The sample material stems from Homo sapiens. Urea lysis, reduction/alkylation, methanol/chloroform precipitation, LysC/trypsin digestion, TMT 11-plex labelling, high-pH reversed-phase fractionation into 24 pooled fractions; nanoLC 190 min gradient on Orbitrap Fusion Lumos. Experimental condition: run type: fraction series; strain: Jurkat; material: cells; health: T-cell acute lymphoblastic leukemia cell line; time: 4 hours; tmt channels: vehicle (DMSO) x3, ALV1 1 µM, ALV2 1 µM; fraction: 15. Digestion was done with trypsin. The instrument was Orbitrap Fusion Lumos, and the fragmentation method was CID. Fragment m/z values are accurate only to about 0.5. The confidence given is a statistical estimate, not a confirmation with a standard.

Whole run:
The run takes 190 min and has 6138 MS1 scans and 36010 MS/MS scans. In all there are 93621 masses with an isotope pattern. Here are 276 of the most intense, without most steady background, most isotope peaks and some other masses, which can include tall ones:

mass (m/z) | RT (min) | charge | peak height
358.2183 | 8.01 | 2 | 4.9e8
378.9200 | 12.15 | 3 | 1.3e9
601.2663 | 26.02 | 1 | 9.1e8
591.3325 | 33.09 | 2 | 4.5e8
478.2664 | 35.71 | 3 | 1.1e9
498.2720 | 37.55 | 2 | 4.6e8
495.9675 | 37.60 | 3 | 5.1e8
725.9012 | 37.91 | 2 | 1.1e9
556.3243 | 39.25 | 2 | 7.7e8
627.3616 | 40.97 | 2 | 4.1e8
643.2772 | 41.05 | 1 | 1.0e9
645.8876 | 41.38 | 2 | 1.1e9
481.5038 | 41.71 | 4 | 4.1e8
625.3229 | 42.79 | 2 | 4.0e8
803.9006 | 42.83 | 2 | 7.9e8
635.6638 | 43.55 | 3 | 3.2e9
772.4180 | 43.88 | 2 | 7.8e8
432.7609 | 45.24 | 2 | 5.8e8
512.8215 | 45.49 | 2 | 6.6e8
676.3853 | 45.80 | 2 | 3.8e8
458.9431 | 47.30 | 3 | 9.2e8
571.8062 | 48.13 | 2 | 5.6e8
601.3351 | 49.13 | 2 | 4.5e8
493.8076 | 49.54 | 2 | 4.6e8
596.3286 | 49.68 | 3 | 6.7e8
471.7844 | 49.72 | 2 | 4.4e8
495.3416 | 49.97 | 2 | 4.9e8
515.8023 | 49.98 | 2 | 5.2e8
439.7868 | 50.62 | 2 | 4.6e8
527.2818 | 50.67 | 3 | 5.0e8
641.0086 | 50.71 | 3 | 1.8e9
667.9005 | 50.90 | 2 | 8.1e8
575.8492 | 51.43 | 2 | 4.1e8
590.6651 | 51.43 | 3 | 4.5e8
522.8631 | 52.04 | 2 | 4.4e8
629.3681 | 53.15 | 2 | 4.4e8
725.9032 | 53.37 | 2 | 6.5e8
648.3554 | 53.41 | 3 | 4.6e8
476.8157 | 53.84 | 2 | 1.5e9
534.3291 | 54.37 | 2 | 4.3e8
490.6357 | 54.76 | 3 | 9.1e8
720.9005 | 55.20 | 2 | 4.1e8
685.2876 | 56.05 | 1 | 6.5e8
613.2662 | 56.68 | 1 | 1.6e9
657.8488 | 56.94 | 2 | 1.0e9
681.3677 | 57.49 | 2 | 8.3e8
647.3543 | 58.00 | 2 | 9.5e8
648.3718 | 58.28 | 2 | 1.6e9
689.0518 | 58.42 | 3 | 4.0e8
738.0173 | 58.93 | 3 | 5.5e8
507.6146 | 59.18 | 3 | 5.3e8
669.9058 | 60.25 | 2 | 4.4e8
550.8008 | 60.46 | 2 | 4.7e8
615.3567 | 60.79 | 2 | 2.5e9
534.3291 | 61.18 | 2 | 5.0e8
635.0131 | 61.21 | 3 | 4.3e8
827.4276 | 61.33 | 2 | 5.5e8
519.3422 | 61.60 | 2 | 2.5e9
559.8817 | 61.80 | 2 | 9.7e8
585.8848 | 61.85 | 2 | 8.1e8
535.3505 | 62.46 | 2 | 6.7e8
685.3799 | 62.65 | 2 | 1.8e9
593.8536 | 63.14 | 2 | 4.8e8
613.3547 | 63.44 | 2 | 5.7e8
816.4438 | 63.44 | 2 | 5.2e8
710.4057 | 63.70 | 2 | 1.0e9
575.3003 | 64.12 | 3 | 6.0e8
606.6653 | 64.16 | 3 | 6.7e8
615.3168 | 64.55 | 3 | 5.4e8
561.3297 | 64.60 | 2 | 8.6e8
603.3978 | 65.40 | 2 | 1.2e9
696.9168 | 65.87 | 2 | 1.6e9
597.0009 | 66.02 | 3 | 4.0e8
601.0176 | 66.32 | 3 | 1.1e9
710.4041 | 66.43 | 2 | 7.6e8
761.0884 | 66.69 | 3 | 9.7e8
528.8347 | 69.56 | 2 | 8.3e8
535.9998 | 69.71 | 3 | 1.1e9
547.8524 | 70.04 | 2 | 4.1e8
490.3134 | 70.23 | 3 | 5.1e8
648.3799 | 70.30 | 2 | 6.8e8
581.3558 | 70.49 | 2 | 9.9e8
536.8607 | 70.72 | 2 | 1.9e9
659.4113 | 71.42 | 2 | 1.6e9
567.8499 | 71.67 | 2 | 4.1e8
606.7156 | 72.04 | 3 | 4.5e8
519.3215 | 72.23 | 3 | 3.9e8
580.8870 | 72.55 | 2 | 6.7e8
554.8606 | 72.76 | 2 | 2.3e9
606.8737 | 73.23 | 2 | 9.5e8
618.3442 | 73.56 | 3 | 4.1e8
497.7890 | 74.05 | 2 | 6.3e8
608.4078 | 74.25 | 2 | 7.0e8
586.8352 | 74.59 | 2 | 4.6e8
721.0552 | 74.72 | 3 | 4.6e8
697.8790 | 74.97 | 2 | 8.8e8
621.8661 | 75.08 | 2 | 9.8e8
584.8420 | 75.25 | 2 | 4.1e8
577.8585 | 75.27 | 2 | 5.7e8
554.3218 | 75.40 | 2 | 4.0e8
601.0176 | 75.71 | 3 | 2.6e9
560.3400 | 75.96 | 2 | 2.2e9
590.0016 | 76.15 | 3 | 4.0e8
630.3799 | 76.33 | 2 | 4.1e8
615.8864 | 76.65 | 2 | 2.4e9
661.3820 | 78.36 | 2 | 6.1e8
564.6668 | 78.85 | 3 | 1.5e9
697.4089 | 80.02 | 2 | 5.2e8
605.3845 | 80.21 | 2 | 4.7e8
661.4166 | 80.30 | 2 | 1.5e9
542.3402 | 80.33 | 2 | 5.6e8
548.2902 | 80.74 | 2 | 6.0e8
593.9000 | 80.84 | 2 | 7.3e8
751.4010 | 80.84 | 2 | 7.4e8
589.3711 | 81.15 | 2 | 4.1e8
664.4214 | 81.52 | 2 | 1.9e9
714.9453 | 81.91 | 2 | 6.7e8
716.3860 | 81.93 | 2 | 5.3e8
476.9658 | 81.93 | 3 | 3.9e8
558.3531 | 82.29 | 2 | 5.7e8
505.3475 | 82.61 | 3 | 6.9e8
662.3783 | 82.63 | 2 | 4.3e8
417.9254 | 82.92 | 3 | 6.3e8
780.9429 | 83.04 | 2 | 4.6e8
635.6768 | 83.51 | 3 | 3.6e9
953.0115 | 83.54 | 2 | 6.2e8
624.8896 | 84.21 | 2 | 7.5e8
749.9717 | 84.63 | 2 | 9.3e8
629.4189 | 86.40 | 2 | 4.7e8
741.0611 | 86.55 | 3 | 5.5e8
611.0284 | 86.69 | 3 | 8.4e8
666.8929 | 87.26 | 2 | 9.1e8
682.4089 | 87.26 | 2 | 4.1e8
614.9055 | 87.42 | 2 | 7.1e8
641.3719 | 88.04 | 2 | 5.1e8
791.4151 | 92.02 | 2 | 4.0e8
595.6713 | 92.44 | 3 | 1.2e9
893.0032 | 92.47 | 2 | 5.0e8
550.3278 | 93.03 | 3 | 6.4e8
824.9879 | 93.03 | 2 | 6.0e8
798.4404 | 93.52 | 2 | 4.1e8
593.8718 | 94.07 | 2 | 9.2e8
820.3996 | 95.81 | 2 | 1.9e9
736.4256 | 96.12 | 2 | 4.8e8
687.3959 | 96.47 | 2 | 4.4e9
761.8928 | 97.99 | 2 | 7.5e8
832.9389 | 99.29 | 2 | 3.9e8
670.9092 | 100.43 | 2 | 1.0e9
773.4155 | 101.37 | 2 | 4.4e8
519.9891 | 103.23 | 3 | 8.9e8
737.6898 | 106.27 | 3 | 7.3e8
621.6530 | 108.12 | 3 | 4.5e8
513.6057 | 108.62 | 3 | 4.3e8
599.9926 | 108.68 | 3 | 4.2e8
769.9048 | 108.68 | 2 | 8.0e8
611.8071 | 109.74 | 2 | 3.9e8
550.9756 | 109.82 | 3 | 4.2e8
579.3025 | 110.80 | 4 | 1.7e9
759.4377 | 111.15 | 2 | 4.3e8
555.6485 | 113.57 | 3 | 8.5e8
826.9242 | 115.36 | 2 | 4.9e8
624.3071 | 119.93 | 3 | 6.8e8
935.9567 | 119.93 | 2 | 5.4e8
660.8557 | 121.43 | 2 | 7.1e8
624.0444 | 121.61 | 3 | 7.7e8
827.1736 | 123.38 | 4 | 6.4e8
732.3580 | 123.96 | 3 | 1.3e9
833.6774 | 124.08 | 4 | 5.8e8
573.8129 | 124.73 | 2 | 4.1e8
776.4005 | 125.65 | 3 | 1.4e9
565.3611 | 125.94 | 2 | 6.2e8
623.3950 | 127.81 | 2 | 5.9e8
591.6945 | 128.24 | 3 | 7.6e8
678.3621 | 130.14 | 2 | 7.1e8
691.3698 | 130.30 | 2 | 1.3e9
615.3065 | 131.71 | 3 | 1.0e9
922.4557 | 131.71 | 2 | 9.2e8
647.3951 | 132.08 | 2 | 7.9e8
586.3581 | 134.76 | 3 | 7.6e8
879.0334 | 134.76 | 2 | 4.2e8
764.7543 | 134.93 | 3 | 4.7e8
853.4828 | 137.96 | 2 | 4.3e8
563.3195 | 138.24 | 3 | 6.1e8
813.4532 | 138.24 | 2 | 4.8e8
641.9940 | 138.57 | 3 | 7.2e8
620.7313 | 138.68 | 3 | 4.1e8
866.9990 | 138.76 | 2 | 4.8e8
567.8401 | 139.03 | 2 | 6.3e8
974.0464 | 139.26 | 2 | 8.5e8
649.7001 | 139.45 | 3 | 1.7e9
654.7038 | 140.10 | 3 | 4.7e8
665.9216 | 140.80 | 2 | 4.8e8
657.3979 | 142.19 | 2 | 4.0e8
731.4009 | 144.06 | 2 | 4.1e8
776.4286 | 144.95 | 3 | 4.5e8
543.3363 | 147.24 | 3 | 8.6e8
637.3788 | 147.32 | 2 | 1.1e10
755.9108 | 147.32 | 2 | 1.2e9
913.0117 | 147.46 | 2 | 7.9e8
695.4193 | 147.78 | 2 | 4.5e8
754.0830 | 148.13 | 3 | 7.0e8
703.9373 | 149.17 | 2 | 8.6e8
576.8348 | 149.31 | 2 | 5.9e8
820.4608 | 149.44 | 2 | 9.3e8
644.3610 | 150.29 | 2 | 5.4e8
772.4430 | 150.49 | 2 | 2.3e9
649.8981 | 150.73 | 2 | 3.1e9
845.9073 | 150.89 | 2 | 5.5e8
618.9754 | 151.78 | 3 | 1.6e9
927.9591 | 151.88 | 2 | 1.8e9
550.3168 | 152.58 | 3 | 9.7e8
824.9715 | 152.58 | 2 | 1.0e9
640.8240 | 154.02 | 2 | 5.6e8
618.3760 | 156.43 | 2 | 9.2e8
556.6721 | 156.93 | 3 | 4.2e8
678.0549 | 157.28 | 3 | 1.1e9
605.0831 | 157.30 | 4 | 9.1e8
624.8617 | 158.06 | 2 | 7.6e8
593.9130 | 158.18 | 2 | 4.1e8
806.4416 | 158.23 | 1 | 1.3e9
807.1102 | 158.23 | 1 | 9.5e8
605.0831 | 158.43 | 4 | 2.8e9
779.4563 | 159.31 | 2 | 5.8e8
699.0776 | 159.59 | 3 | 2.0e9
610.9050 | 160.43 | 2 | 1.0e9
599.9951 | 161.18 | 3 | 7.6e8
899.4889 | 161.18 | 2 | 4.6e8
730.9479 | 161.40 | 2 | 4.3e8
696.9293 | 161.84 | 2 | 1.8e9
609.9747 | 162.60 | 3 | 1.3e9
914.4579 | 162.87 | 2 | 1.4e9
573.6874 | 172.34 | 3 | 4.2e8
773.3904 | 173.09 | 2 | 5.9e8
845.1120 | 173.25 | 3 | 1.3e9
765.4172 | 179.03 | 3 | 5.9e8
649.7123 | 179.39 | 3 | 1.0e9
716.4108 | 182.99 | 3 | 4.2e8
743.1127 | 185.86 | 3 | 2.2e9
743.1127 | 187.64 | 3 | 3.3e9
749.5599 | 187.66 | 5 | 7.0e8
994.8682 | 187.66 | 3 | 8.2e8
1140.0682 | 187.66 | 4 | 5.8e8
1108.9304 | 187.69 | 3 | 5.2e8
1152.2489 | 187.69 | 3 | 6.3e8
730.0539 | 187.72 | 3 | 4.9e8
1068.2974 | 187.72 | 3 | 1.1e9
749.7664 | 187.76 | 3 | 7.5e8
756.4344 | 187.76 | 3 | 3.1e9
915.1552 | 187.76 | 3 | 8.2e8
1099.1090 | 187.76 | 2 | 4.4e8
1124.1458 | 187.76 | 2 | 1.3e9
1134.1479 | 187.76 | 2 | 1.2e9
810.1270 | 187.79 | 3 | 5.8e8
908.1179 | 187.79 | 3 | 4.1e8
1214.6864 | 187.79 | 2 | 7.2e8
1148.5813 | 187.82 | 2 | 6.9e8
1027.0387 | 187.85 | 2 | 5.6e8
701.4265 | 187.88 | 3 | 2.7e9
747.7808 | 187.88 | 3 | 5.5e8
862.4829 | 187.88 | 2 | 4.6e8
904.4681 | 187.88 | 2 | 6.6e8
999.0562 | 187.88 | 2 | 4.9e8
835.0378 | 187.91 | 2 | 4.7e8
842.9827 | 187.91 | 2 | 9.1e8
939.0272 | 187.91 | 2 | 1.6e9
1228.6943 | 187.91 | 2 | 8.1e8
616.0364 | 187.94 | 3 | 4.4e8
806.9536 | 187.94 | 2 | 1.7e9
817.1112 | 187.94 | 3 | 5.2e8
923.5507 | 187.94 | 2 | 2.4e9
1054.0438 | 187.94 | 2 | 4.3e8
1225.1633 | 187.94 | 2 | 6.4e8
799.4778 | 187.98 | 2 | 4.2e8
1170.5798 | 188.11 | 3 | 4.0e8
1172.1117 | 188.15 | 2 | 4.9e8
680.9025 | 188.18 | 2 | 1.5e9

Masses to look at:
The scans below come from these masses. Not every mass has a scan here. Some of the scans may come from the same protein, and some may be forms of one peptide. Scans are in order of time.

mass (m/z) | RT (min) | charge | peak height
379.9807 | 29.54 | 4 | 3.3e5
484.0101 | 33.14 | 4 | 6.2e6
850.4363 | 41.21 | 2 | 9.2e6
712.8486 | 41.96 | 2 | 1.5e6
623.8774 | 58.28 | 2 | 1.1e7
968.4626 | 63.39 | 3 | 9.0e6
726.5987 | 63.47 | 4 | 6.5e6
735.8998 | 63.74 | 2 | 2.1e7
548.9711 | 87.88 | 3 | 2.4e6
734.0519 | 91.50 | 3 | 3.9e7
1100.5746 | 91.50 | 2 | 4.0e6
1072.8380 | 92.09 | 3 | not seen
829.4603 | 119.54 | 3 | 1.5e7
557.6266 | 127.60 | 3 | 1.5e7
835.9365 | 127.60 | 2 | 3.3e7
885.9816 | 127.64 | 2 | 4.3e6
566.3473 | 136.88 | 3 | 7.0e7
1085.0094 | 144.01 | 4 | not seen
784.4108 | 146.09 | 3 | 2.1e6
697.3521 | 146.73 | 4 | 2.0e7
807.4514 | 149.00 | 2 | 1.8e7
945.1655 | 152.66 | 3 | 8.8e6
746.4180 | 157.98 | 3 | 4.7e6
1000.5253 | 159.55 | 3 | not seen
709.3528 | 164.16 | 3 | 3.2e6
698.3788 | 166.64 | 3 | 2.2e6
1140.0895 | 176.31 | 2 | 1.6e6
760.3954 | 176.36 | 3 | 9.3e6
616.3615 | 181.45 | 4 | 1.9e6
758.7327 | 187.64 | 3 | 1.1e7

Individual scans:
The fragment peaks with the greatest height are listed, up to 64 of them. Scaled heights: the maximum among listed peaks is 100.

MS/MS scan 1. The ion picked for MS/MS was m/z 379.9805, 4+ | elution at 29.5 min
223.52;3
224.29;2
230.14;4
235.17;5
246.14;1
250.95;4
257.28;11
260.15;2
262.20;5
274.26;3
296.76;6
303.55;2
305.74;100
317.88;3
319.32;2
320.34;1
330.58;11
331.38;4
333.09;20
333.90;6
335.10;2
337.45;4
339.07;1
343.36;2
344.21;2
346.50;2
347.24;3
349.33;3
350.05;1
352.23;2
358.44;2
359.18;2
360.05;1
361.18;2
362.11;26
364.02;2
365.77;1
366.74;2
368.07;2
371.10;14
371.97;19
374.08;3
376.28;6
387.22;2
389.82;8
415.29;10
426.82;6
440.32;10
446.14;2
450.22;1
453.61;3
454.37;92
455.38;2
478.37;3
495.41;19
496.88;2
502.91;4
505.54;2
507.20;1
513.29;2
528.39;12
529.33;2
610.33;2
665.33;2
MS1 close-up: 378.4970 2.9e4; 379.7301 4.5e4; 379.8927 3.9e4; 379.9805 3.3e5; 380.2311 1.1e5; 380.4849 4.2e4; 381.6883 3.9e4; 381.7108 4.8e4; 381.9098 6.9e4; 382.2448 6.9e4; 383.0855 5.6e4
Ions assigned: y2++ 257.28, y3++ 305.74, y6+++ 330.58, b4++ 333.09, b1+ 344.21, y1+ 376.28, b5++ 389.82, b2+ 415.29, y5++ 426.82, b6++ 454.37, y6++ or y2-H2O+ 495.41, b7++ 502.91, y2+ 513.29, b3+ 528.39, b3+ isotope 529.33
Best hit: (+229.16)-NAIHLEPHK(+229.16)
Certainty: confident

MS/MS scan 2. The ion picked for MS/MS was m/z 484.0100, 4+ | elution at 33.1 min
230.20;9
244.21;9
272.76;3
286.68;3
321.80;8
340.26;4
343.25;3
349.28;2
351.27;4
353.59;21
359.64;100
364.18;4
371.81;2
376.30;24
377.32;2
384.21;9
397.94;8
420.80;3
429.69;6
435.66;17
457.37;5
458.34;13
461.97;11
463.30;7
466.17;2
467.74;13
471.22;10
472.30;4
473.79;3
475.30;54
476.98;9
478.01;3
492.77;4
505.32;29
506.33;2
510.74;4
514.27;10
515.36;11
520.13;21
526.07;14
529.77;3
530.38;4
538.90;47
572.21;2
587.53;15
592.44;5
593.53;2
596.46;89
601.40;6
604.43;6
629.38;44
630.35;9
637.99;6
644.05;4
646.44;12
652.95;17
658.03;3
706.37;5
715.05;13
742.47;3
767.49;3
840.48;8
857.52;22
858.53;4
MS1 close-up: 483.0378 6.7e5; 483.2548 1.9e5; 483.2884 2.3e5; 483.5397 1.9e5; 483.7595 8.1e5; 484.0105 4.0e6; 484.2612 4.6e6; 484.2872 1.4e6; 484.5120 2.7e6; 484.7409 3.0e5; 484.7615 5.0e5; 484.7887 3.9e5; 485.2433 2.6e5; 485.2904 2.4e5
Ions assigned: y3++ 321.80, b1+ 343.25, y6+++ 359.64, y1+ 376.30, y1+ isotope 377.32, y8+++ 435.66, b2+ 458.34, b10+++ 476.98, y2+ 505.32, y2+ isotope 506.33, b3+ 515.36, b11+++ 520.13, y6++ 538.90, y7-H2O++ 587.53, y7++ 596.46, b4+ 629.38, b4+ isotope 630.35, b9++ 646.44, y8++ 652.95, b10++ 715.05, b5+ 742.47, b6-NH3+ 840.48, b6+ 857.52, b6+ isotope 858.53
Best hit: (+229.16)-IDGNLDYRDHEK(+229.16)
Certainty: confident

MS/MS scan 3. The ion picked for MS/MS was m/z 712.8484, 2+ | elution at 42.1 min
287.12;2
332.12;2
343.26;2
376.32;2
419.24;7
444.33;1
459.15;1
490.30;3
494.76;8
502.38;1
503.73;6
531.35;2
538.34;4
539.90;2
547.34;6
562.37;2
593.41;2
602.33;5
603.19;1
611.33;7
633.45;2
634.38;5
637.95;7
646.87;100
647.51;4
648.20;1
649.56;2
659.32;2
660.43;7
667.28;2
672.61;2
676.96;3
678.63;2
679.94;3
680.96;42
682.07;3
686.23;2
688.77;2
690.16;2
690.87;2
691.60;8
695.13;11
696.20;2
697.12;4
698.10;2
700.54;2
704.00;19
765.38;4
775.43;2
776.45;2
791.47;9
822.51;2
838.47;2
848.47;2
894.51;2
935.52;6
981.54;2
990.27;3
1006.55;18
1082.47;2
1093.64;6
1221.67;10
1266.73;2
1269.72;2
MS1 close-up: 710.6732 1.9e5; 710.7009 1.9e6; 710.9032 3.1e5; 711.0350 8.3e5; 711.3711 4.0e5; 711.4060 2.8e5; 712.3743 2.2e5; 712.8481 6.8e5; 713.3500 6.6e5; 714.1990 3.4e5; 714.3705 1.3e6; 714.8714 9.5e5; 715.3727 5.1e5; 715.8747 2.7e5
Ions assigned: b1+ 343.26, y4+ 419.24, y5+ 490.30, b3+ 531.35, y7+ 634.38, b4+ 660.43, prec-H2O++ 704.00, y8+ 765.38, b5+ 791.47, b6+ 848.47, b7+ 935.52, b8+ 1006.55, b9+ 1093.64, b10+ 1221.67
Best hit: (+229.16)-ITSEMGSASQAN
Certainty: confident

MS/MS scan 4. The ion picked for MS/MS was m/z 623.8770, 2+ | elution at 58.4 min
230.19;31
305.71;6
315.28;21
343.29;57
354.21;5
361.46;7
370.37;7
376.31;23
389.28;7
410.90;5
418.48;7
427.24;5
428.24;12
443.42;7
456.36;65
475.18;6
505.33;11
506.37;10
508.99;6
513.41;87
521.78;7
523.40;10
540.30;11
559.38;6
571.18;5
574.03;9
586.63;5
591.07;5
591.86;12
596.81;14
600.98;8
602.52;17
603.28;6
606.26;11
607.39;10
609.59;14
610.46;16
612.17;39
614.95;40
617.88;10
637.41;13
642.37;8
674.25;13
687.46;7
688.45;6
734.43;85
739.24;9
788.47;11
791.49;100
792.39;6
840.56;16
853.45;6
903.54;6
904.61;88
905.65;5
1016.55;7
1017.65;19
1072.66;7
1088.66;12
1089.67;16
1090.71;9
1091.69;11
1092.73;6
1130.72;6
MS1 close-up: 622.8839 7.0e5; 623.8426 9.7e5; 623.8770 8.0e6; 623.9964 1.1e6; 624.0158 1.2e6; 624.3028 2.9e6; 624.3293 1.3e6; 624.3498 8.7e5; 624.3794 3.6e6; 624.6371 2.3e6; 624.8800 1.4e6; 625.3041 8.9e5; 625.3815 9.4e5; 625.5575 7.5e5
Ions assigned: a1+ 315.28, b1+ 343.29, a2+ 428.24, y5+ 443.42, b2+ 456.36, b3+ 513.41, y6+ 540.30, b4+ 610.46, prec-H2O++ 614.95, y7+ 637.41, y8+ 734.43, y9+ 791.49, y9+ isotope 792.39, y10+ 904.61, y10+ isotope 905.65, b10+ 1072.66
Best hit: (+229.16)-LLGPPPPGGGR
Certainty: confident

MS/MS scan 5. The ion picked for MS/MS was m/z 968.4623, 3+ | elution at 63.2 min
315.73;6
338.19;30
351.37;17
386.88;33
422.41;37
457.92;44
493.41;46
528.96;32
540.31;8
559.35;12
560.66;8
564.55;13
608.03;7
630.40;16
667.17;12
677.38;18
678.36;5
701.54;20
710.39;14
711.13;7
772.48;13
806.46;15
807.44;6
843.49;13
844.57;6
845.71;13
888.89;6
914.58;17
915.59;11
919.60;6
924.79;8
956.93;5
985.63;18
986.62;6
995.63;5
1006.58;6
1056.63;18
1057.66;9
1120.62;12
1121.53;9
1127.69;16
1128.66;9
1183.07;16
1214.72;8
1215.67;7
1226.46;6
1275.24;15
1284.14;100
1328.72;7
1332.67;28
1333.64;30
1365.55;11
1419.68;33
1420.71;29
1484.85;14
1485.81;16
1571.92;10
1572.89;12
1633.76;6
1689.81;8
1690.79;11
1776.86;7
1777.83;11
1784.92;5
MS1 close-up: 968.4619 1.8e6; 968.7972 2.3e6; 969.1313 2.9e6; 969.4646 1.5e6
Ions assigned: b6++ 315.73, y2+ 338.19, b7++ 351.37, b8++ 386.88, b9++ 422.41, b10++ 457.92, b11++ 493.41, b12++ 528.96, y4+ 540.31, b5+ 559.35, b14++ 608.03, b6+ 630.40, y11++ 667.17, y5+ 677.38, y5+ isotope 678.36, b7+ 701.54, y12++ 710.39, b8+ 772.48, y6+ 806.46, y6+ isotope 807.44, b9+ 843.49, b9+ isotope 844.57, y16++ 845.71, y17++ 888.89, b10+ 914.58, b10+ isotope 915.59, y7+ 919.60, y18++ 924.79, b11+ 985.63, y20++ 995.63, y8+ 1006.58, b12+ 1056.63, b12+ isotope 1057.66, y9+ 1120.62, y9+ isotope 1121.53, b13+ 1127.69, b13+ isotope 1128.66, b26++ 1183.07, b14+ 1214.72, b14+ isotope 1215.67, b27++ 1226.46, b16+ 1328.72, y11+ 1332.67, b29++ 1365.55, y12+ 1419.68, y12+ isotope 1420.71, b18+ 1484.85, b18+ isotope 1485.81, b19+ 1571.92, b19+ isotope 1572.89, y16+ 1689.81, y17+ 1776.86
Best hit: (+229.16)-GGGSAAAAAAAAASGGGVSPDNSIEHSDYR
Certainty: confident

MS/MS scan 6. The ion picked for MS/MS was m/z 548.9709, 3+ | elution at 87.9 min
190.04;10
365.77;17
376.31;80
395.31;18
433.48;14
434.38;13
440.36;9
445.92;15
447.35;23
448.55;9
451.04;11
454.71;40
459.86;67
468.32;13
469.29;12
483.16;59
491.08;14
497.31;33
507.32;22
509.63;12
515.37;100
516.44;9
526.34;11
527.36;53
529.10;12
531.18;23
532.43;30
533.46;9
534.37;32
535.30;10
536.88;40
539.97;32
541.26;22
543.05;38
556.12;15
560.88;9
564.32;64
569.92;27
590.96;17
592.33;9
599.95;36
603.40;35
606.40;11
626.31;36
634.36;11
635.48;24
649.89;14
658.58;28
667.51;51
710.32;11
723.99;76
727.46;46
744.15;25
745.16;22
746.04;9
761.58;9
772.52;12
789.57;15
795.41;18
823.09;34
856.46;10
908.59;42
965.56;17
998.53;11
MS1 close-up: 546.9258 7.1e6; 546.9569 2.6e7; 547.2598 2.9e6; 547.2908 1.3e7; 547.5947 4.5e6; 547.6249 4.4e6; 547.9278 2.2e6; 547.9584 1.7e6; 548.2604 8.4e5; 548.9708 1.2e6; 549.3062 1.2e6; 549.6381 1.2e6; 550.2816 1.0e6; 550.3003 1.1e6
Ions assigned: y1+ 376.31, b7++ 395.31, b4+ 440.36, b8++ 459.86, y10+++ 483.16, y6++ 497.31, y2+ 507.32, y11+++ 515.37, b9++ 541.26, prec-H2O+++ 543.05, b10-H2O++ 560.88, y3+ 564.32, b10++ 569.92, y8++ 603.40, b11++ 635.48, y9++ 667.51, y4-NH3+ 710.32, y10++ 723.99, y4+ 727.46, y11++ 772.52, b7+ 789.57, y5+ 856.46
Best hit: TPIQVLHEYGMK(+229.16)
Certainty: confident

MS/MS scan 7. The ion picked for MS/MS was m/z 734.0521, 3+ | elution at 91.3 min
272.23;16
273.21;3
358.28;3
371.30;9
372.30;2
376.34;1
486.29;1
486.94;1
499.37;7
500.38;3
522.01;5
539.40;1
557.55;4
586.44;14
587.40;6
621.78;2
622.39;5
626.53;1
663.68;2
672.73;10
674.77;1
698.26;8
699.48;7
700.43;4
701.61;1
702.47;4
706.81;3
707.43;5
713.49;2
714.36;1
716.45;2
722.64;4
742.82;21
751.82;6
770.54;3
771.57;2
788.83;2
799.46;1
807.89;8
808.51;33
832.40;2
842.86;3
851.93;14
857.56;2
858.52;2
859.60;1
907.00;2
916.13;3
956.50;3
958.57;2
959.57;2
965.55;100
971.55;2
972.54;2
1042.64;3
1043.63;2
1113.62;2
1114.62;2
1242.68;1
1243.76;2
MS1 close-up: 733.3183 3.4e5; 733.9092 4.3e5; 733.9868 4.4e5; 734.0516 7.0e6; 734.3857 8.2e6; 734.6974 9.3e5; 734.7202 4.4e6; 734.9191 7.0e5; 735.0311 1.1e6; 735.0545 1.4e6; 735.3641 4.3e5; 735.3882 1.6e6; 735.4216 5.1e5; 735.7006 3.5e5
Ions assigned: y2+ 272.23, b1+ 358.28, y3+ 371.30, y3+ isotope 372.30, y4+ 499.37, y4+ isotope 500.38, b10++ 557.55, y5+ 586.44, y5+ isotope 587.40, b11++ 621.78, b12++ 672.73, b14-H2O++ or b14-NH3++ 742.82, y7+ 770.54, b15++ 807.89, y8+ 857.56, b8+ 971.55, b8+ isotope 972.54, b9+ 1042.64, b10+ 1113.62, b11+ 1242.68
Best hit: (+229.16)-QPSGDSGLAAETSAISQVPR
Certainty: confident

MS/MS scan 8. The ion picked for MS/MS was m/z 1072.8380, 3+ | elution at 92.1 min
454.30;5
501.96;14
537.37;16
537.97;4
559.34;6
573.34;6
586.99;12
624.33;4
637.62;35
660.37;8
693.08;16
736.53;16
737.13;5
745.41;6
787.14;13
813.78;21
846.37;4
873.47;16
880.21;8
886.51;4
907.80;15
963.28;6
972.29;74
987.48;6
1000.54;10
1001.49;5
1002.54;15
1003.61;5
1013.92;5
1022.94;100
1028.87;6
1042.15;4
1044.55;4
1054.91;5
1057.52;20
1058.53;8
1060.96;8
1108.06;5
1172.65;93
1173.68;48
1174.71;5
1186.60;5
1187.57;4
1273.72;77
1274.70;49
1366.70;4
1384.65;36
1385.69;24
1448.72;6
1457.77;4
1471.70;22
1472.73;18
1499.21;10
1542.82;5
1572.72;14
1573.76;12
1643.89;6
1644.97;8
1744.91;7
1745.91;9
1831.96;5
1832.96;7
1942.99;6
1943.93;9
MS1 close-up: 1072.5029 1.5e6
Ions assigned: b3-H2O+ 454.30, b7++ 501.96, b8++ 537.37, b4+ 559.34, b9++ 586.99, b10++ 637.62, y6+ 660.37, y14++ 693.08, y15++ 736.53, b5+ 745.41, y16++ 787.14, y8+ 846.37, b6+ 873.47, y18++ 880.21, b16-H2O++ 907.80, y20++ 972.29, y10+ 1000.54, y10+ isotope 1001.49, b7+ 1002.54, b7+ isotope 1003.61, y21++ 1022.94, y11+ 1057.52, y11+ isotope 1058.53, b9+ 1172.65, b9+ isotope 1173.68, y12+ 1186.60, y12+ isotope 1187.57, b10+ 1273.72, b10+ isotope 1274.70, y14-H2O+ 1366.70, y14+ 1384.65, y14+ isotope 1385.69, b12+ 1457.77, y15+ 1471.70, y15+ isotope 1472.73, b28++ 1499.21, y16+ 1572.72, y16+ isotope 1573.76, b14+ 1643.89, b15+ 1744.91, b15+ isotope 1745.91, b16+ 1831.96, y20+ 1942.99
Best hit: (+229.16)-ANGSWQEAVTPSSVTSPTEGPGSVHSDTSN picked at isotope +1
Certainty: confident

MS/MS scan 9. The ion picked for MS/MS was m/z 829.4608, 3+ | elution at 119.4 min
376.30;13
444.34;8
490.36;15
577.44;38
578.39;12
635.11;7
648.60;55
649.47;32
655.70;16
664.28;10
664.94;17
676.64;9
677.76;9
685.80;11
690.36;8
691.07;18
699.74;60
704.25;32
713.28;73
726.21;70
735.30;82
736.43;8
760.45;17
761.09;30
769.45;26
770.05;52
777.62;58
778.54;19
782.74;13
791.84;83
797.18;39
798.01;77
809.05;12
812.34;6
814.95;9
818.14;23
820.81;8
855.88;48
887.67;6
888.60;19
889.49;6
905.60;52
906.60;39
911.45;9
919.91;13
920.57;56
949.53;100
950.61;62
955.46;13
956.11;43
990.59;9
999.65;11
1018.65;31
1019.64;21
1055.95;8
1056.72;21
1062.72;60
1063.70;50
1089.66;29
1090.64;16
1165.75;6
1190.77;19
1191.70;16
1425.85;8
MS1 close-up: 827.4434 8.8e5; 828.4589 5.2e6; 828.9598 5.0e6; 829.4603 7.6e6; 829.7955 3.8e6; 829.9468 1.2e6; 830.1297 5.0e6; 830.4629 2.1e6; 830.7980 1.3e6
Ions assigned: y1+ 376.30, b2+ 444.34, y2+ 490.36, y3+ 577.44, y3+ isotope 578.39, y4+ 648.60, y10++ 664.28, b10-H2O++ 690.36, b10++ 699.74, y11++ 713.28, b11-H2O++ 726.21, b11++ 735.30, y5-NH3+ or y12-H2O++ 760.45, y12++ 769.45, y5+ 777.62, y5+ isotope 778.54, b12-H2O++ 782.74, b12++ 791.84, y13-H2O++ 818.14, b13++ 855.88, y6-H2O+ 887.67, y6-NH3+ 888.60, y6-NH3+ isotope 889.49, y6+ 905.60, b14++ 919.91, b6+ 949.53, b6+ isotope 950.61, b15++ 955.46, y7+ 1018.65, y7+ isotope 1019.64, b17++ 1055.95, b7+ 1062.72, b7+ isotope 1063.70, y8+ 1089.66, y8+ isotope 1090.64, y9+ 1190.77, y9+ isotope 1191.70
Best hit: (+229.16)-TIYQVDLPHTAIQEASNK(+229.16)
Certainty: confident

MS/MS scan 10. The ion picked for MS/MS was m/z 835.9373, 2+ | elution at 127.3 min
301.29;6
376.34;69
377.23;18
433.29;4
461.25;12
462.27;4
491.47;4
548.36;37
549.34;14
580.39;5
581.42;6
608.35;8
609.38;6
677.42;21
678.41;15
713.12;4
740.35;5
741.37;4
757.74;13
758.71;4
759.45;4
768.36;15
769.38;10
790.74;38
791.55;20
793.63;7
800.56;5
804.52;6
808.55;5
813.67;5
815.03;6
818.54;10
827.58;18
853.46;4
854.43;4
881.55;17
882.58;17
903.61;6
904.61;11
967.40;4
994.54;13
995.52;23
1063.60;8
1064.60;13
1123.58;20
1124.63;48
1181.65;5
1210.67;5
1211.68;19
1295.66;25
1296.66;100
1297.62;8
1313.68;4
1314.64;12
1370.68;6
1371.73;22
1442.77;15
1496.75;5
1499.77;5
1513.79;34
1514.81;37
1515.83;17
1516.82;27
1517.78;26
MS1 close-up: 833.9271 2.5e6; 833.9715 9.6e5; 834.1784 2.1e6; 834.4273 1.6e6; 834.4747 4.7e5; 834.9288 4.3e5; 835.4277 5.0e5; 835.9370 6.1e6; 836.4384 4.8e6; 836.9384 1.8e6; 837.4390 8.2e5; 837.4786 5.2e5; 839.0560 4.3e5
Ions assigned: b1+ 301.29, y1+ 376.34, y1+ isotope 377.23, a2+ 433.29, b2+ 461.25, b2+ isotope 462.27, y2+ 491.47, y3+ 548.36, y3+ isotope 549.34, a3+ 580.39, b3+ 608.35, y4+ 677.42, a4+ 740.35, b4+ 768.36, y5+ 790.74, y5+ isotope 791.55, a5+ 853.46, b5+ 881.55, y6+ 903.61, b6+ 994.54, y7+ 1063.60, b7+ 1123.58, y8+ 1210.67, b9+ 1295.66, y9+ 1370.68
Best hit: (+229.16)-AC(+57.02)FC(+57.02)LLEGDK(+229.16)
Certainty: confident

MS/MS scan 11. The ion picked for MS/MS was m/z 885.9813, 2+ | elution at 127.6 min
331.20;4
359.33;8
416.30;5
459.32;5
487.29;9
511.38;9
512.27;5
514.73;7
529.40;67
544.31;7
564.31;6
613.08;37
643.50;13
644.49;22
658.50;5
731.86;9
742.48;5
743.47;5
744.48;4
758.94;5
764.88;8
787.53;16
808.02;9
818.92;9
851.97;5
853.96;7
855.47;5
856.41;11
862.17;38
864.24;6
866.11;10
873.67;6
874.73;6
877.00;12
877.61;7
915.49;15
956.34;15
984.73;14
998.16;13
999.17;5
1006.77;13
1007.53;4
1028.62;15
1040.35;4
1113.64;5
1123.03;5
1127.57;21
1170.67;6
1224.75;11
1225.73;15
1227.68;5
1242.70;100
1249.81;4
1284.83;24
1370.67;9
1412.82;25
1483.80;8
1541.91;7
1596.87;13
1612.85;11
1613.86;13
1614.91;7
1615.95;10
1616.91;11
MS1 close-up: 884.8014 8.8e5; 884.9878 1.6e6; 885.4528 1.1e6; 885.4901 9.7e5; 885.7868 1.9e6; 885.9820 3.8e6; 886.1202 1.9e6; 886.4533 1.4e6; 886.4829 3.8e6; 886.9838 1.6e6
Ions assigned: a1+ 331.20, b1+ 359.33, b2+ 416.30, a3+ 459.32, b3+ 487.29, y4-H2O+ 511.38, y4+ 529.40, b4+ 544.31, y5+ 644.49, b6+ 658.50, y6+ 743.47, b7+ 787.53, prec-H2O++ 877.00, b8+ 915.49, y8+ 984.73, b9+ 1028.62, y9+ 1113.64, b10+ 1127.57, y10+ 1170.67, b11-H2O+ 1224.75, b11-NH3+ 1225.73, y11+ 1227.68, b11+ 1242.70, y12+ 1284.83, b12+ 1370.67, y14+ 1412.82, b13+ 1483.80, b14+ 1596.87
Best hit: (+229.16)-EGAGGGEQLVDQLIR
Certainty: confident

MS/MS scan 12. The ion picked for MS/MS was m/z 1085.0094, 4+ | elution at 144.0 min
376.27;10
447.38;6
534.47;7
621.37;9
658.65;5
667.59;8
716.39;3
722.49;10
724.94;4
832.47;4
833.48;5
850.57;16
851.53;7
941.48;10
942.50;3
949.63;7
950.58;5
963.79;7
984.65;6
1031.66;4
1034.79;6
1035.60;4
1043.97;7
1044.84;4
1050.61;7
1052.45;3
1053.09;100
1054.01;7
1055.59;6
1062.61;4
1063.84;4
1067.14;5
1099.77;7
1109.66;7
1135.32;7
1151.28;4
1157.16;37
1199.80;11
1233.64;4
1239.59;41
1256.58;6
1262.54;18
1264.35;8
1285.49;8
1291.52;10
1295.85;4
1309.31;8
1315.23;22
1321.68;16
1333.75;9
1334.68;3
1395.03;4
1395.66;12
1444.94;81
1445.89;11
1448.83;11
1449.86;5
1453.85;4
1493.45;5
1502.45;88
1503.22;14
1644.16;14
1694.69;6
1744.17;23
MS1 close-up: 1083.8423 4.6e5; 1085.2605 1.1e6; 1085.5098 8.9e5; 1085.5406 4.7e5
Ions assigned: no assignments
Best hit: none found

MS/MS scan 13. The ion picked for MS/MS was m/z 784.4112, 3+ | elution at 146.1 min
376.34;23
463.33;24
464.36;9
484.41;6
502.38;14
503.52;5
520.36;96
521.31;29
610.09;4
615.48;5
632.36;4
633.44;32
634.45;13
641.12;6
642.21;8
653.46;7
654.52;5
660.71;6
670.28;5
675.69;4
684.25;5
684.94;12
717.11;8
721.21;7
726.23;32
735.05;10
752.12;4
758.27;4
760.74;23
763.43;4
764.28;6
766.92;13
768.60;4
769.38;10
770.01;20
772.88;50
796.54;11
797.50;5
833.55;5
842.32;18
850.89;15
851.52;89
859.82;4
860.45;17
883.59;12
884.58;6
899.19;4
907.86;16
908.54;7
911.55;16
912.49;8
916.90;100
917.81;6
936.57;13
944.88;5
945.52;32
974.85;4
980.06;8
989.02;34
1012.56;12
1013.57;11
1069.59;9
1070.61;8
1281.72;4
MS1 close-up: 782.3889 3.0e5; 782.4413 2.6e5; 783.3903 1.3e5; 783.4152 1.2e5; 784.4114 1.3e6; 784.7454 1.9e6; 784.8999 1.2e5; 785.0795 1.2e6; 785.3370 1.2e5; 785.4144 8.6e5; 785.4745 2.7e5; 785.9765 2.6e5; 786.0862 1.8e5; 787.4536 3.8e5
Ions assigned: y1+ 376.34, y2+ 463.33, y2+ isotope 464.36, y3-H2O+ 502.38, y3-H2O+ isotope 503.52, y3+ 520.36, y3+ isotope 521.31, y4-H2O+ 615.48, y4+ 633.44, y4+ isotope 634.45, b3+ 653.46, y12++ 721.21, b11-H2O++ 726.23, b11++ 735.05, b12-H2O++ 769.38, y5+ 796.54, y5+ isotope 797.50, b13-H2O++ 850.89, y6+ 883.59, y6+ isotope 884.58, b5+ 911.55, b5+ isotope 912.49, b14++ 916.90, b6+ 1012.56, b7+ 1069.59
Best hit: (+229.16)-YFLEETGPNSTSYLGSK(+229.16)
Certainty: confident

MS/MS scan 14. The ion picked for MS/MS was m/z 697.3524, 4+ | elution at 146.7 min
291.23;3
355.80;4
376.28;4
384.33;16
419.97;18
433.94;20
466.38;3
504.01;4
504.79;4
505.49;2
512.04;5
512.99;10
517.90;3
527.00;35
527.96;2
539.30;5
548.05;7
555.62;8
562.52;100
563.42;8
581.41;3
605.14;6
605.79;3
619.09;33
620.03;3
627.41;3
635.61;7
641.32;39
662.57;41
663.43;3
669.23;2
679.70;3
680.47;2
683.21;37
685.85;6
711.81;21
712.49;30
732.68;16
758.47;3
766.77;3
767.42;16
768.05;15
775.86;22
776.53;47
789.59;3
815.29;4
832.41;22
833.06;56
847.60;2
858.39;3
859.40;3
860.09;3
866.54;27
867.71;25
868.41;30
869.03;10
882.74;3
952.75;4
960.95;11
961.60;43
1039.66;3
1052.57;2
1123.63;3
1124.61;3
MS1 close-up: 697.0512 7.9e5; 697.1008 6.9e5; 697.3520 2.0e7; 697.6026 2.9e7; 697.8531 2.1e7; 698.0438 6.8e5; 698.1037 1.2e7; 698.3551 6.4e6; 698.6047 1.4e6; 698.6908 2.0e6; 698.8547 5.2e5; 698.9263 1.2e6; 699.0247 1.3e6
Ions assigned: b3++ 291.23, b4++ 355.80, y4+ 376.28, b5++ 384.33, b6++ 433.94, b2+ 466.38, b7++ 527.00, y5+ 539.30, b8++ 562.52, b3+ 581.41, b9++ 619.09, y17+++ 641.32, y12++ 662.57, b10++ 683.21, y13++ 711.81, b11++ 732.68, y7-NH3+ 758.47, b5+ 767.42, y14++ 775.86, b12++ 789.59, y15++ 832.41, y8-H2O+ 858.39, b6+ 866.54, y16++ 868.41, b14++ 882.74, y17++ 960.95, b7+ 1052.57, b8+ 1123.63
Best hit: (+229.16)-VHDEGVWALQVNDAFTHVYSGGR
Certainty: confident

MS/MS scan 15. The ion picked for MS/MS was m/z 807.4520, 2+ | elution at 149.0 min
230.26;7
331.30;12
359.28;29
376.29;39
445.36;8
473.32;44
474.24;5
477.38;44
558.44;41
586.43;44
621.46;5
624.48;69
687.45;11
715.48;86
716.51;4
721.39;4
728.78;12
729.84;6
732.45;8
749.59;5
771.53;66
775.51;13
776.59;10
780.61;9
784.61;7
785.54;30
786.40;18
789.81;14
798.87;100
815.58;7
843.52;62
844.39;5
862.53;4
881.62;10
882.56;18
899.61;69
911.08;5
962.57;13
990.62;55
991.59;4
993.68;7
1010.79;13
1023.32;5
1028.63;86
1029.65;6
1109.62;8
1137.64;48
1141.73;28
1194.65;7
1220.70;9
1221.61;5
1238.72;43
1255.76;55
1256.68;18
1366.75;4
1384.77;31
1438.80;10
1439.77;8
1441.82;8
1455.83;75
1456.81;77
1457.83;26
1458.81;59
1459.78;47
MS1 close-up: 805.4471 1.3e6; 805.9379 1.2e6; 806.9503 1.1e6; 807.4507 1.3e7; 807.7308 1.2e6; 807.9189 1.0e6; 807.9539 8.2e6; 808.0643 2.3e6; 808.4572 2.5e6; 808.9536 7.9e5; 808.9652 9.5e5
Ions assigned: a1+ 331.30, b1+ 359.28, y1+ 376.29, a2+ 445.36, b2+ 473.32, b2+ isotope 474.24, y2+ 477.38, a3+ 558.44, b3+ 586.43, y3+ 624.48, a4+ 687.45, b4+ 715.48, b4+ isotope 716.51, y4+ 771.53, prec-H2O++ 798.87, a5+ 815.58, b5+ 843.52, b5+ isotope 844.39, y5-H2O+ 881.62, y5-NH3+ 882.56, y5+ 899.61, a6+ 962.57, b6+ 990.62, b6+ isotope 991.59, y6+ 1028.63, y6+ isotope 1029.65, a7+ 1109.62, b7+ 1137.64, y7+ 1141.73, b8-H2O+ 1220.70, b8+ 1238.72, y8+ 1255.76, y8+ isotope 1256.68
Best hit: (+229.16)-ENIEQFFTK(+229.16)
Certainty: confident

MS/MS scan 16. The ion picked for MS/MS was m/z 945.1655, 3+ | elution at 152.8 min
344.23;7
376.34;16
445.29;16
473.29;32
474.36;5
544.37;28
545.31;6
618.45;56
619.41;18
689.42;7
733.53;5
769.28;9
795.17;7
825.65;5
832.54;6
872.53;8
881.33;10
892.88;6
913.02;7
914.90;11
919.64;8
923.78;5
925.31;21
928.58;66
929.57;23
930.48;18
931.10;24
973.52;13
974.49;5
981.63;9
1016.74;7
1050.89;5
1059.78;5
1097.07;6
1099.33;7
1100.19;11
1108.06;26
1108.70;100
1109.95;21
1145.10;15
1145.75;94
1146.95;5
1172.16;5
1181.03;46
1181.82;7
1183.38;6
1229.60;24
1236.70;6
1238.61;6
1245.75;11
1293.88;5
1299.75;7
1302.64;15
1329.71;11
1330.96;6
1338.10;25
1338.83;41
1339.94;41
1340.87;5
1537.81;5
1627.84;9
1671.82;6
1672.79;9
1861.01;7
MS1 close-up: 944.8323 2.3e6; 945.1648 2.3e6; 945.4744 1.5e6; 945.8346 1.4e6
Ions assigned: b1+ 344.23, y1+ 376.34, a2+ 445.29, b2+ 473.29, b2+ isotope 474.36, b3+ 544.37, b3+ isotope 545.31, y3+ 618.45, y3+ isotope 619.41, y4+ 733.53, y11++ 769.28, y12++ 825.65, y5+ 832.54, b6+ 872.53, y6+ 929.57, b7+ 973.52, b7+ isotope 974.49, y16++ 1016.74, y17++ 1097.07, b18++ 1108.06, y18++ 1145.10, y19++ 1181.03, b20++ 1229.60, b13-H2O+ 1672.79
Best hit: (+229.16)-NEAPC(+57.02)ATPLIC(+57.02)SFGRPVDLEK(+229.16) picked at isotope +1
Certainty: confident

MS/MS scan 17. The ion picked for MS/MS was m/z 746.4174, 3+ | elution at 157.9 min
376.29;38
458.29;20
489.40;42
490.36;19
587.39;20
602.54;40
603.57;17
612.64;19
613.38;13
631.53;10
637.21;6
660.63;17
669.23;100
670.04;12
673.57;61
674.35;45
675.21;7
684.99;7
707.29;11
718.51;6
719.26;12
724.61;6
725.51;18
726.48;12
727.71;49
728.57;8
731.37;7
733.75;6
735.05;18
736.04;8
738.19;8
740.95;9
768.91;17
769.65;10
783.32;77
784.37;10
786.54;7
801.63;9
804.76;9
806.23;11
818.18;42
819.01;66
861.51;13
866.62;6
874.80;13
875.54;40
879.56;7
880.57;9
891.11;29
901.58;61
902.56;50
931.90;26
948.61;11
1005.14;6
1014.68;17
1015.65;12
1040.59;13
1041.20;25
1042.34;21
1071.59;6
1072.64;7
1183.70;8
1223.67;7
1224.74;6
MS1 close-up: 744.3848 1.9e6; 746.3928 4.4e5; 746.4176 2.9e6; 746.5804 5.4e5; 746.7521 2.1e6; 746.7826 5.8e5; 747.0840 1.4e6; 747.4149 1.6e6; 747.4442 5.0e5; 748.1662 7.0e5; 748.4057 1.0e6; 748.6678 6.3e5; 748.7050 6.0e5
Ions assigned: y1+ 376.29, b2+ 458.29, y2+ 489.40, y2+ isotope 490.36, y3+ 602.54, y3+ isotope 603.57, y9++ 612.64, y10++ 669.23, y4+ 673.57, b11++ 719.26, b12++ 783.32, b5+ 786.54, y5+ 801.63, b6+ 901.58, b15++ 931.90, b7+ 1014.68, b7+ isotope 1015.65, b8+ 1071.59, y9+ 1223.67, y9+ isotope 1224.74
Best hit: (+229.16)-LDSLQDIGMD(-18.01)HQALLK(+229.16)
Certainty: likely

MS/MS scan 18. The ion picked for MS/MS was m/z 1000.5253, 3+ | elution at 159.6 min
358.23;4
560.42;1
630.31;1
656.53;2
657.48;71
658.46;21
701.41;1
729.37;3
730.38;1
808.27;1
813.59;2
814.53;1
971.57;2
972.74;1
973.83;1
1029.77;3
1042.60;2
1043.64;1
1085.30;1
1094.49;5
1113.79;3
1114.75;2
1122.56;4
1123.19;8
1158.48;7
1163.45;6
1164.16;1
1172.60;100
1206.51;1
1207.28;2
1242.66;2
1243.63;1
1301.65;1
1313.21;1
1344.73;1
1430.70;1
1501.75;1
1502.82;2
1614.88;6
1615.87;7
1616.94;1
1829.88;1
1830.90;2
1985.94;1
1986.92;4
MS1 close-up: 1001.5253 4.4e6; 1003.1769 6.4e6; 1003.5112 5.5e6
Ions assigned: y3+ 560.42, y4+ 657.48, y4+ isotope 658.46, y6+ 813.59, y6+ isotope 814.53, b8+ 971.57, b8+ isotope 972.74, b19++ 1029.77, b9+ 1042.60, b9+ isotope 1043.64, b20++ 1094.49, b21++ 1122.56, b11+ 1242.66, b11+ isotope 1243.63, b14+ 1501.75, b14+ isotope 1502.82, b15+ 1614.88, b15+ isotope 1615.87
Best hit: (+229.16)-QPSGDSGLAAETSAISQDLEGVPPSK(+229.16)
Certainty: probable

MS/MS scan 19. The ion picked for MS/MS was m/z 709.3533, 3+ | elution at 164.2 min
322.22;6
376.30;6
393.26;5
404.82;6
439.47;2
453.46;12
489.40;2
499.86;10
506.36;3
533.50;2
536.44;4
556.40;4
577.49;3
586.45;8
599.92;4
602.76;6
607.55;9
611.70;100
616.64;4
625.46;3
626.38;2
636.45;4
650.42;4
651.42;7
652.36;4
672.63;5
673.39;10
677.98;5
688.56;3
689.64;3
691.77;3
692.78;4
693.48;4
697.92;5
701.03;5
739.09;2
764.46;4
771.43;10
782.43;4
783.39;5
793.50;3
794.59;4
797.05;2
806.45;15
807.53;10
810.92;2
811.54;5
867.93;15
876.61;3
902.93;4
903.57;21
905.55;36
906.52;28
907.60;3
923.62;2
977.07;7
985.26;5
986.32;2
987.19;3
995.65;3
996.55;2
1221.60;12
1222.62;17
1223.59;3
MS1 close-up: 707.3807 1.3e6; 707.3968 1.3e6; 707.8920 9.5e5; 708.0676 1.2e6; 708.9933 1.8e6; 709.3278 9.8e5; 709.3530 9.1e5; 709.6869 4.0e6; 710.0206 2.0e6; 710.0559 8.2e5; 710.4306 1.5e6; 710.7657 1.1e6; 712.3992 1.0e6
Ions assigned: y2+ 322.22, y3+ 393.26, b6++ 453.46, y4+ 506.36, b3+ 577.49, y10++ 611.70, y6+ 764.46, b5+ 806.45, b5+ isotope 807.53, b12++ 810.92, b14++ 902.93, b6+ 905.55, y10+ 1221.60
Best hit: (+229.16)-ALYDNVPEC(+57.02)AEELAFR
Certainty: confident

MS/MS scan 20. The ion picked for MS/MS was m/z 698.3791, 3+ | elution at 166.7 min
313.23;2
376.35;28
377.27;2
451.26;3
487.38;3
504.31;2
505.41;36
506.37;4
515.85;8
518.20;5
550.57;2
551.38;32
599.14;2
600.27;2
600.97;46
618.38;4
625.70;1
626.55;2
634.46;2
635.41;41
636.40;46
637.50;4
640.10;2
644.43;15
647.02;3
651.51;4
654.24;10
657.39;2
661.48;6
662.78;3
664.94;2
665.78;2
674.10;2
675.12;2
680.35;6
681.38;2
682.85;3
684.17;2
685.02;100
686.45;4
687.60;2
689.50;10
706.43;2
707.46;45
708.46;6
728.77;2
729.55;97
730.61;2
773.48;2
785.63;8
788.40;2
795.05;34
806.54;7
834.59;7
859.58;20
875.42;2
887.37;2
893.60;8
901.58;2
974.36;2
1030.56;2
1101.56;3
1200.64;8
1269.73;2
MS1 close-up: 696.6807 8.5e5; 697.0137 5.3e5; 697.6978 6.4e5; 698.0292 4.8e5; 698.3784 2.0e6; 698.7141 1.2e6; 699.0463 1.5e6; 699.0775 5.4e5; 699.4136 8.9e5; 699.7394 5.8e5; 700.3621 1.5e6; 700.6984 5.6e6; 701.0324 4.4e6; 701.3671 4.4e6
Ions assigned: y1+ 376.35, y1+ isotope 377.27, y2-H2O+ 487.38, y2+ 505.41, y2+ isotope 506.37, b8++ 515.85, b9++ 551.38, b10++ 600.97, y3-H2O+ 618.38, b11-H2O++ 635.41, y3+ 636.40, y3+ isotope 637.50, b11++ or y10-H2O++ 644.43, b12-H2O++ 685.02, y4-H2O+ 689.50, y4+ 707.46, y4+ isotope 708.46, b13++ 729.55, b14++ 795.05, y5+ 806.54, y6+ 893.60, b7+ 901.58, b8+ 1030.56, b9+ 1101.56, b10+ 1200.64
Best hit: (+229.16)-EAAASEIEAVSVAMEK(+229.16)
Certainty: confident

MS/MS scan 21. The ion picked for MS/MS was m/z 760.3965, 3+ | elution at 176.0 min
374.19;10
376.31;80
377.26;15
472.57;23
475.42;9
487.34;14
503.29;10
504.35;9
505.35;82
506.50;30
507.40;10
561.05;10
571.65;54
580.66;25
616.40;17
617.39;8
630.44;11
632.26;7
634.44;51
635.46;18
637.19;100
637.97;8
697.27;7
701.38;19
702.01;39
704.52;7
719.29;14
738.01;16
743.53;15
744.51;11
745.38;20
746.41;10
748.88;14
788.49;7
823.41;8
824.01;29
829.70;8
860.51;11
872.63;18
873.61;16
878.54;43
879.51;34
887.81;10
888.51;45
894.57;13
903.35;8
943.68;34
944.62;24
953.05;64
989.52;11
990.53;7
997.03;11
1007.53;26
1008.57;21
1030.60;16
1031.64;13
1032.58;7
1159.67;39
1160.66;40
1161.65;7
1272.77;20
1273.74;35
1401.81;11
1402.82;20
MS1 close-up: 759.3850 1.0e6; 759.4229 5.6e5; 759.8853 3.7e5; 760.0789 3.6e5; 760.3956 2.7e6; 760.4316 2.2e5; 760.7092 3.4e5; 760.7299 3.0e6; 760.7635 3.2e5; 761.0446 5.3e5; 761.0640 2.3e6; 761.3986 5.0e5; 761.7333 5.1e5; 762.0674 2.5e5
Ions assigned: y1+ 376.31, y1+ isotope 377.26, y2-H2O+ 487.34, y2+ 505.35, y2+ isotope 506.50, y7++ 561.05, b8-H2O++ 571.65, b8++ 580.66, y3-H2O+ or y8-H2O++ 616.40, b3+ 630.44, y3+ 634.44, y3+ isotope 635.46, b9++ 637.19, b10++ 701.38, y10++ 704.52, b4+ 743.53, y4-H2O+ 745.38, b12++ 823.41, y5-H2O+ 860.51, b5+ 872.63, y5+ 878.54, b6+ or b14-H2O++ 943.68, y6-H2O+ 989.52, y6+ 1007.53, y6+ isotope 1008.57, b7+ 1030.60, b7+ isotope 1031.64, b8+ 1159.67, b9+ 1272.77, b10+ 1401.81
Best hit: (+229.16)-LTWLEASEIEDEEEK(+229.16)
Certainty: confident

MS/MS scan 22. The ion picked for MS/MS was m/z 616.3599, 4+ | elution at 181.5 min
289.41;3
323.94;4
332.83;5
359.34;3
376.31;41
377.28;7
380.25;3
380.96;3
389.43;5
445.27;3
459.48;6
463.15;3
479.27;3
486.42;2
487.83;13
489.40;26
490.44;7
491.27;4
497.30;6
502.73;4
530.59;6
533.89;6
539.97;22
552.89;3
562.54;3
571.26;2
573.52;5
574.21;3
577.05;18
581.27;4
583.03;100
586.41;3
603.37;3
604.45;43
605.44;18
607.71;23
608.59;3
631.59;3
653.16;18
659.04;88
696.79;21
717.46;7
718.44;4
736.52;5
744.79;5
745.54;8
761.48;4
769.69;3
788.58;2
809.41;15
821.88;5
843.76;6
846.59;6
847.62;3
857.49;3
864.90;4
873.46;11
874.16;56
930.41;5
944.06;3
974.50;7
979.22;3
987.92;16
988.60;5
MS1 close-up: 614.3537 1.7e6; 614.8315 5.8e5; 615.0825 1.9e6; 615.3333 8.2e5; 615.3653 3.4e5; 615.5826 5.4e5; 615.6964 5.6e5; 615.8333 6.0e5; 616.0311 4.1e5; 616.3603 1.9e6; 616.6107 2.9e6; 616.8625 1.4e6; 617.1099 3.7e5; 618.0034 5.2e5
Ions assigned: y1+ 376.31, y1+ isotope 377.28, y6++ 487.83, y2+ 489.40, y2+ isotope 490.44, b12+++ 539.97, b13+++ 583.03, y3-H2O+ 586.41, y3+ 604.45, y3+ isotope 605.44, b15+++ 659.04, b16+++ 696.79, y4+ 717.46, y4+ isotope 718.44, b12++ 809.41, y5+ 846.59, y5+ isotope 847.62, b13++ 873.46, b15++ 987.92
Best hit: (+229.16)-IPHSIFSLHNLQEIDLK(+229.16)
Certainty: confident

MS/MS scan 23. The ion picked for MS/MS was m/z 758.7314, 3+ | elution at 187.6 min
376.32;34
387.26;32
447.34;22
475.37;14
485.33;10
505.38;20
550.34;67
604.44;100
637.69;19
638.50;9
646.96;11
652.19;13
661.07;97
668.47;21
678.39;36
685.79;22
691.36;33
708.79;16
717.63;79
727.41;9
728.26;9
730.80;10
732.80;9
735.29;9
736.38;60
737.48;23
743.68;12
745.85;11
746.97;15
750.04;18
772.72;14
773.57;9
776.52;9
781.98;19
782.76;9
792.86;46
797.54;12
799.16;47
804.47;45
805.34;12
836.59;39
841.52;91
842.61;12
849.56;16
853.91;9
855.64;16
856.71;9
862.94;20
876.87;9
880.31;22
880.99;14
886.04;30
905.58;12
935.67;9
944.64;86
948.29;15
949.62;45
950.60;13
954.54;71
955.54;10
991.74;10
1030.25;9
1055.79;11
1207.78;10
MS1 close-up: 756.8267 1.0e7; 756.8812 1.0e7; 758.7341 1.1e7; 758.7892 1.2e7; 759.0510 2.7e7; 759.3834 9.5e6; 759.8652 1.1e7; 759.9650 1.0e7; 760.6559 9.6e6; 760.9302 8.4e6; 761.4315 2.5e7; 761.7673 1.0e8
Ions assigned: y3+ 387.26, y4+ 550.34, b9++ 604.44, b10++ 661.07, y5+ 678.39, b11++ 717.63, b12++ 799.16, b5+ 836.59, y6+ 841.52, y6+ isotope 842.61, b13++ 862.94, b14-H2O++ 935.67, b14++ 944.64, b6+ 949.62, b6+ isotope 950.60, y7+ 954.54, y7+ isotope 955.54, b9+ 1207.78
Best hit: (+229.16)-TC(+57.02)FVVLSNGILYQYPDR
Certainty: confident

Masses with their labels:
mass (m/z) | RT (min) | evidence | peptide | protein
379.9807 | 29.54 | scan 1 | (+229.16)-NAIHLEPHK(+229.16) | HECA
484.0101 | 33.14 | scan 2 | (+229.16)-IDGNLDYRDHEK(+229.16) | CTR9
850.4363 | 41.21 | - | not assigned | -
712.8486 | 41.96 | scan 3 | (+229.16)-ITSEMGSASQAN | HEATR1
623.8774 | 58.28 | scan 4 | (+229.16)-LLGPPPPGGGR | PBX2
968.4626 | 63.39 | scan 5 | (+229.16)-GGGSAAAAAAAAASGGGVSPDNSIEHSDYR | PBX2
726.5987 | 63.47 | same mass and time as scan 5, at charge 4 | (+229.16)-GGGSAAAAAAAAASGGGVSPDNSIEHSDYR | PBX2
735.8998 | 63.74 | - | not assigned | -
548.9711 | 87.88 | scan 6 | TPIQVLHEYGMK(+229.16) | PRKRA
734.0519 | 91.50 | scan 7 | (+229.16)-QPSGDSGLAAETSAISQVPR | a variant or close relative of BCL7A
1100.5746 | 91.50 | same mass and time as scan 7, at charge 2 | (+229.16)-QPSGDSGLAAETSAISQVPR | a variant or close relative of BCL7A
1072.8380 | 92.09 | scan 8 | (+229.16)-ANGSWQEAVTPSSVTSPTEGPGSVHSDTSN picked at isotope +1 | PBX2
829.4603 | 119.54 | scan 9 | (+229.16)-TIYQVDLPHTAIQEASNK(+229.16) | PLEKHM2
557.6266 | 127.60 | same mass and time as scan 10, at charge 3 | (+229.16)-AC(+57.02)FC(+57.02)LLEGDK(+229.16) | CTR9
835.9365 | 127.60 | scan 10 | (+229.16)-AC(+57.02)FC(+57.02)LLEGDK(+229.16) | CTR9
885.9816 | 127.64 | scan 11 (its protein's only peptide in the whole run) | (+229.16)-EGAGGGEQLVDQLIR | FBXW8 (rests on one peptide)
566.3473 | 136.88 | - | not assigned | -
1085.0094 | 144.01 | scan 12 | not assigned | -
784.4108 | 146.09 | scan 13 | (+229.16)-YFLEETGPNSTSYLGSK(+229.16) | MLYCD
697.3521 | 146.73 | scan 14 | (+229.16)-VHDEGVWALQVNDAFTHVYSGGR | WDR48
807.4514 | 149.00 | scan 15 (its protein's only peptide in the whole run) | (+229.16)-ENIEQFFTK(+229.16) | LRR1 (rests on one peptide)
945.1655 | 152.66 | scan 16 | (+229.16)-NEAPC(+57.02)ATPLIC(+57.02)SFGRPVDLEK(+229.16) picked at isotope +1 | HECA
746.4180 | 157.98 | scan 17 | (+229.16)-LDSLQDIGMD(-18.01)HQALLK(+229.16) (uncertain) | NUCB2, if the peptide is right
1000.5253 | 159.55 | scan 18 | (+229.16)-QPSGDSGLAAETSAISQDLEGVPPSK(+229.16) | BCL7A
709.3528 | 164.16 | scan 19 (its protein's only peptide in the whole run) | (+229.16)-ALYDNVPEC(+57.02)AEELAFR | NEDD9 (rests on one peptide)
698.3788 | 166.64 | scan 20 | (+229.16)-EAAASEIEAVSVAMEK(+229.16) | ERCC5
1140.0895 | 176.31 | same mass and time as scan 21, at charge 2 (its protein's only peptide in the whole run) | (+229.16)-LTWLEASEIEDEEEK(+229.16) | ARAP1 (rests on one peptide)
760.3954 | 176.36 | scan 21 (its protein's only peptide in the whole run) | (+229.16)-LTWLEASEIEDEEEK(+229.16) | ARAP1 (rests on one peptide)
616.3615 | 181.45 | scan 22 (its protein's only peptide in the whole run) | (+229.16)-IPHSIFSLHNLQEIDLK(+229.16) | LRRC8A (rests on one peptide)
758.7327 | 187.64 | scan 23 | (+229.16)-TC(+57.02)FVVLSNGILYQYPDR | PLEKHM2

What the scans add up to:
- Scans 1 and 16: 2 peptides of Headcase protein homolog (HECA, Q9UBI9). These scans cover residues 90-110 and 300-308 of its 543 residues.
- Scans 2 and 10: 2 peptides of RNA polymerase-associated protein CTR9 homolog (CTR9, Q6PD62). These scans cover residues 69-80 and 135-144 of its 1173 residues.
- Scans 4, 5 and 8: 3 peptides of Pre-B-cell leukemia transcription factor 2 (PBX2, P40425). These scans cover residues 5-15, 133-162 and 401-430 of its 430 residues.
- Scans 7 and 18: 2 peptides of B-cell CLL/lymphoma 7 protein family member A (BCL7A, Q4VC05) or of its close relatives.
- Scans 9 and 23: 2 peptides of Pleckstrin homology domain-containing family M member 2 (PLEKHM2, Q8IWE5). These scans cover residues 794-810 and 971-988 of its 1019 residues.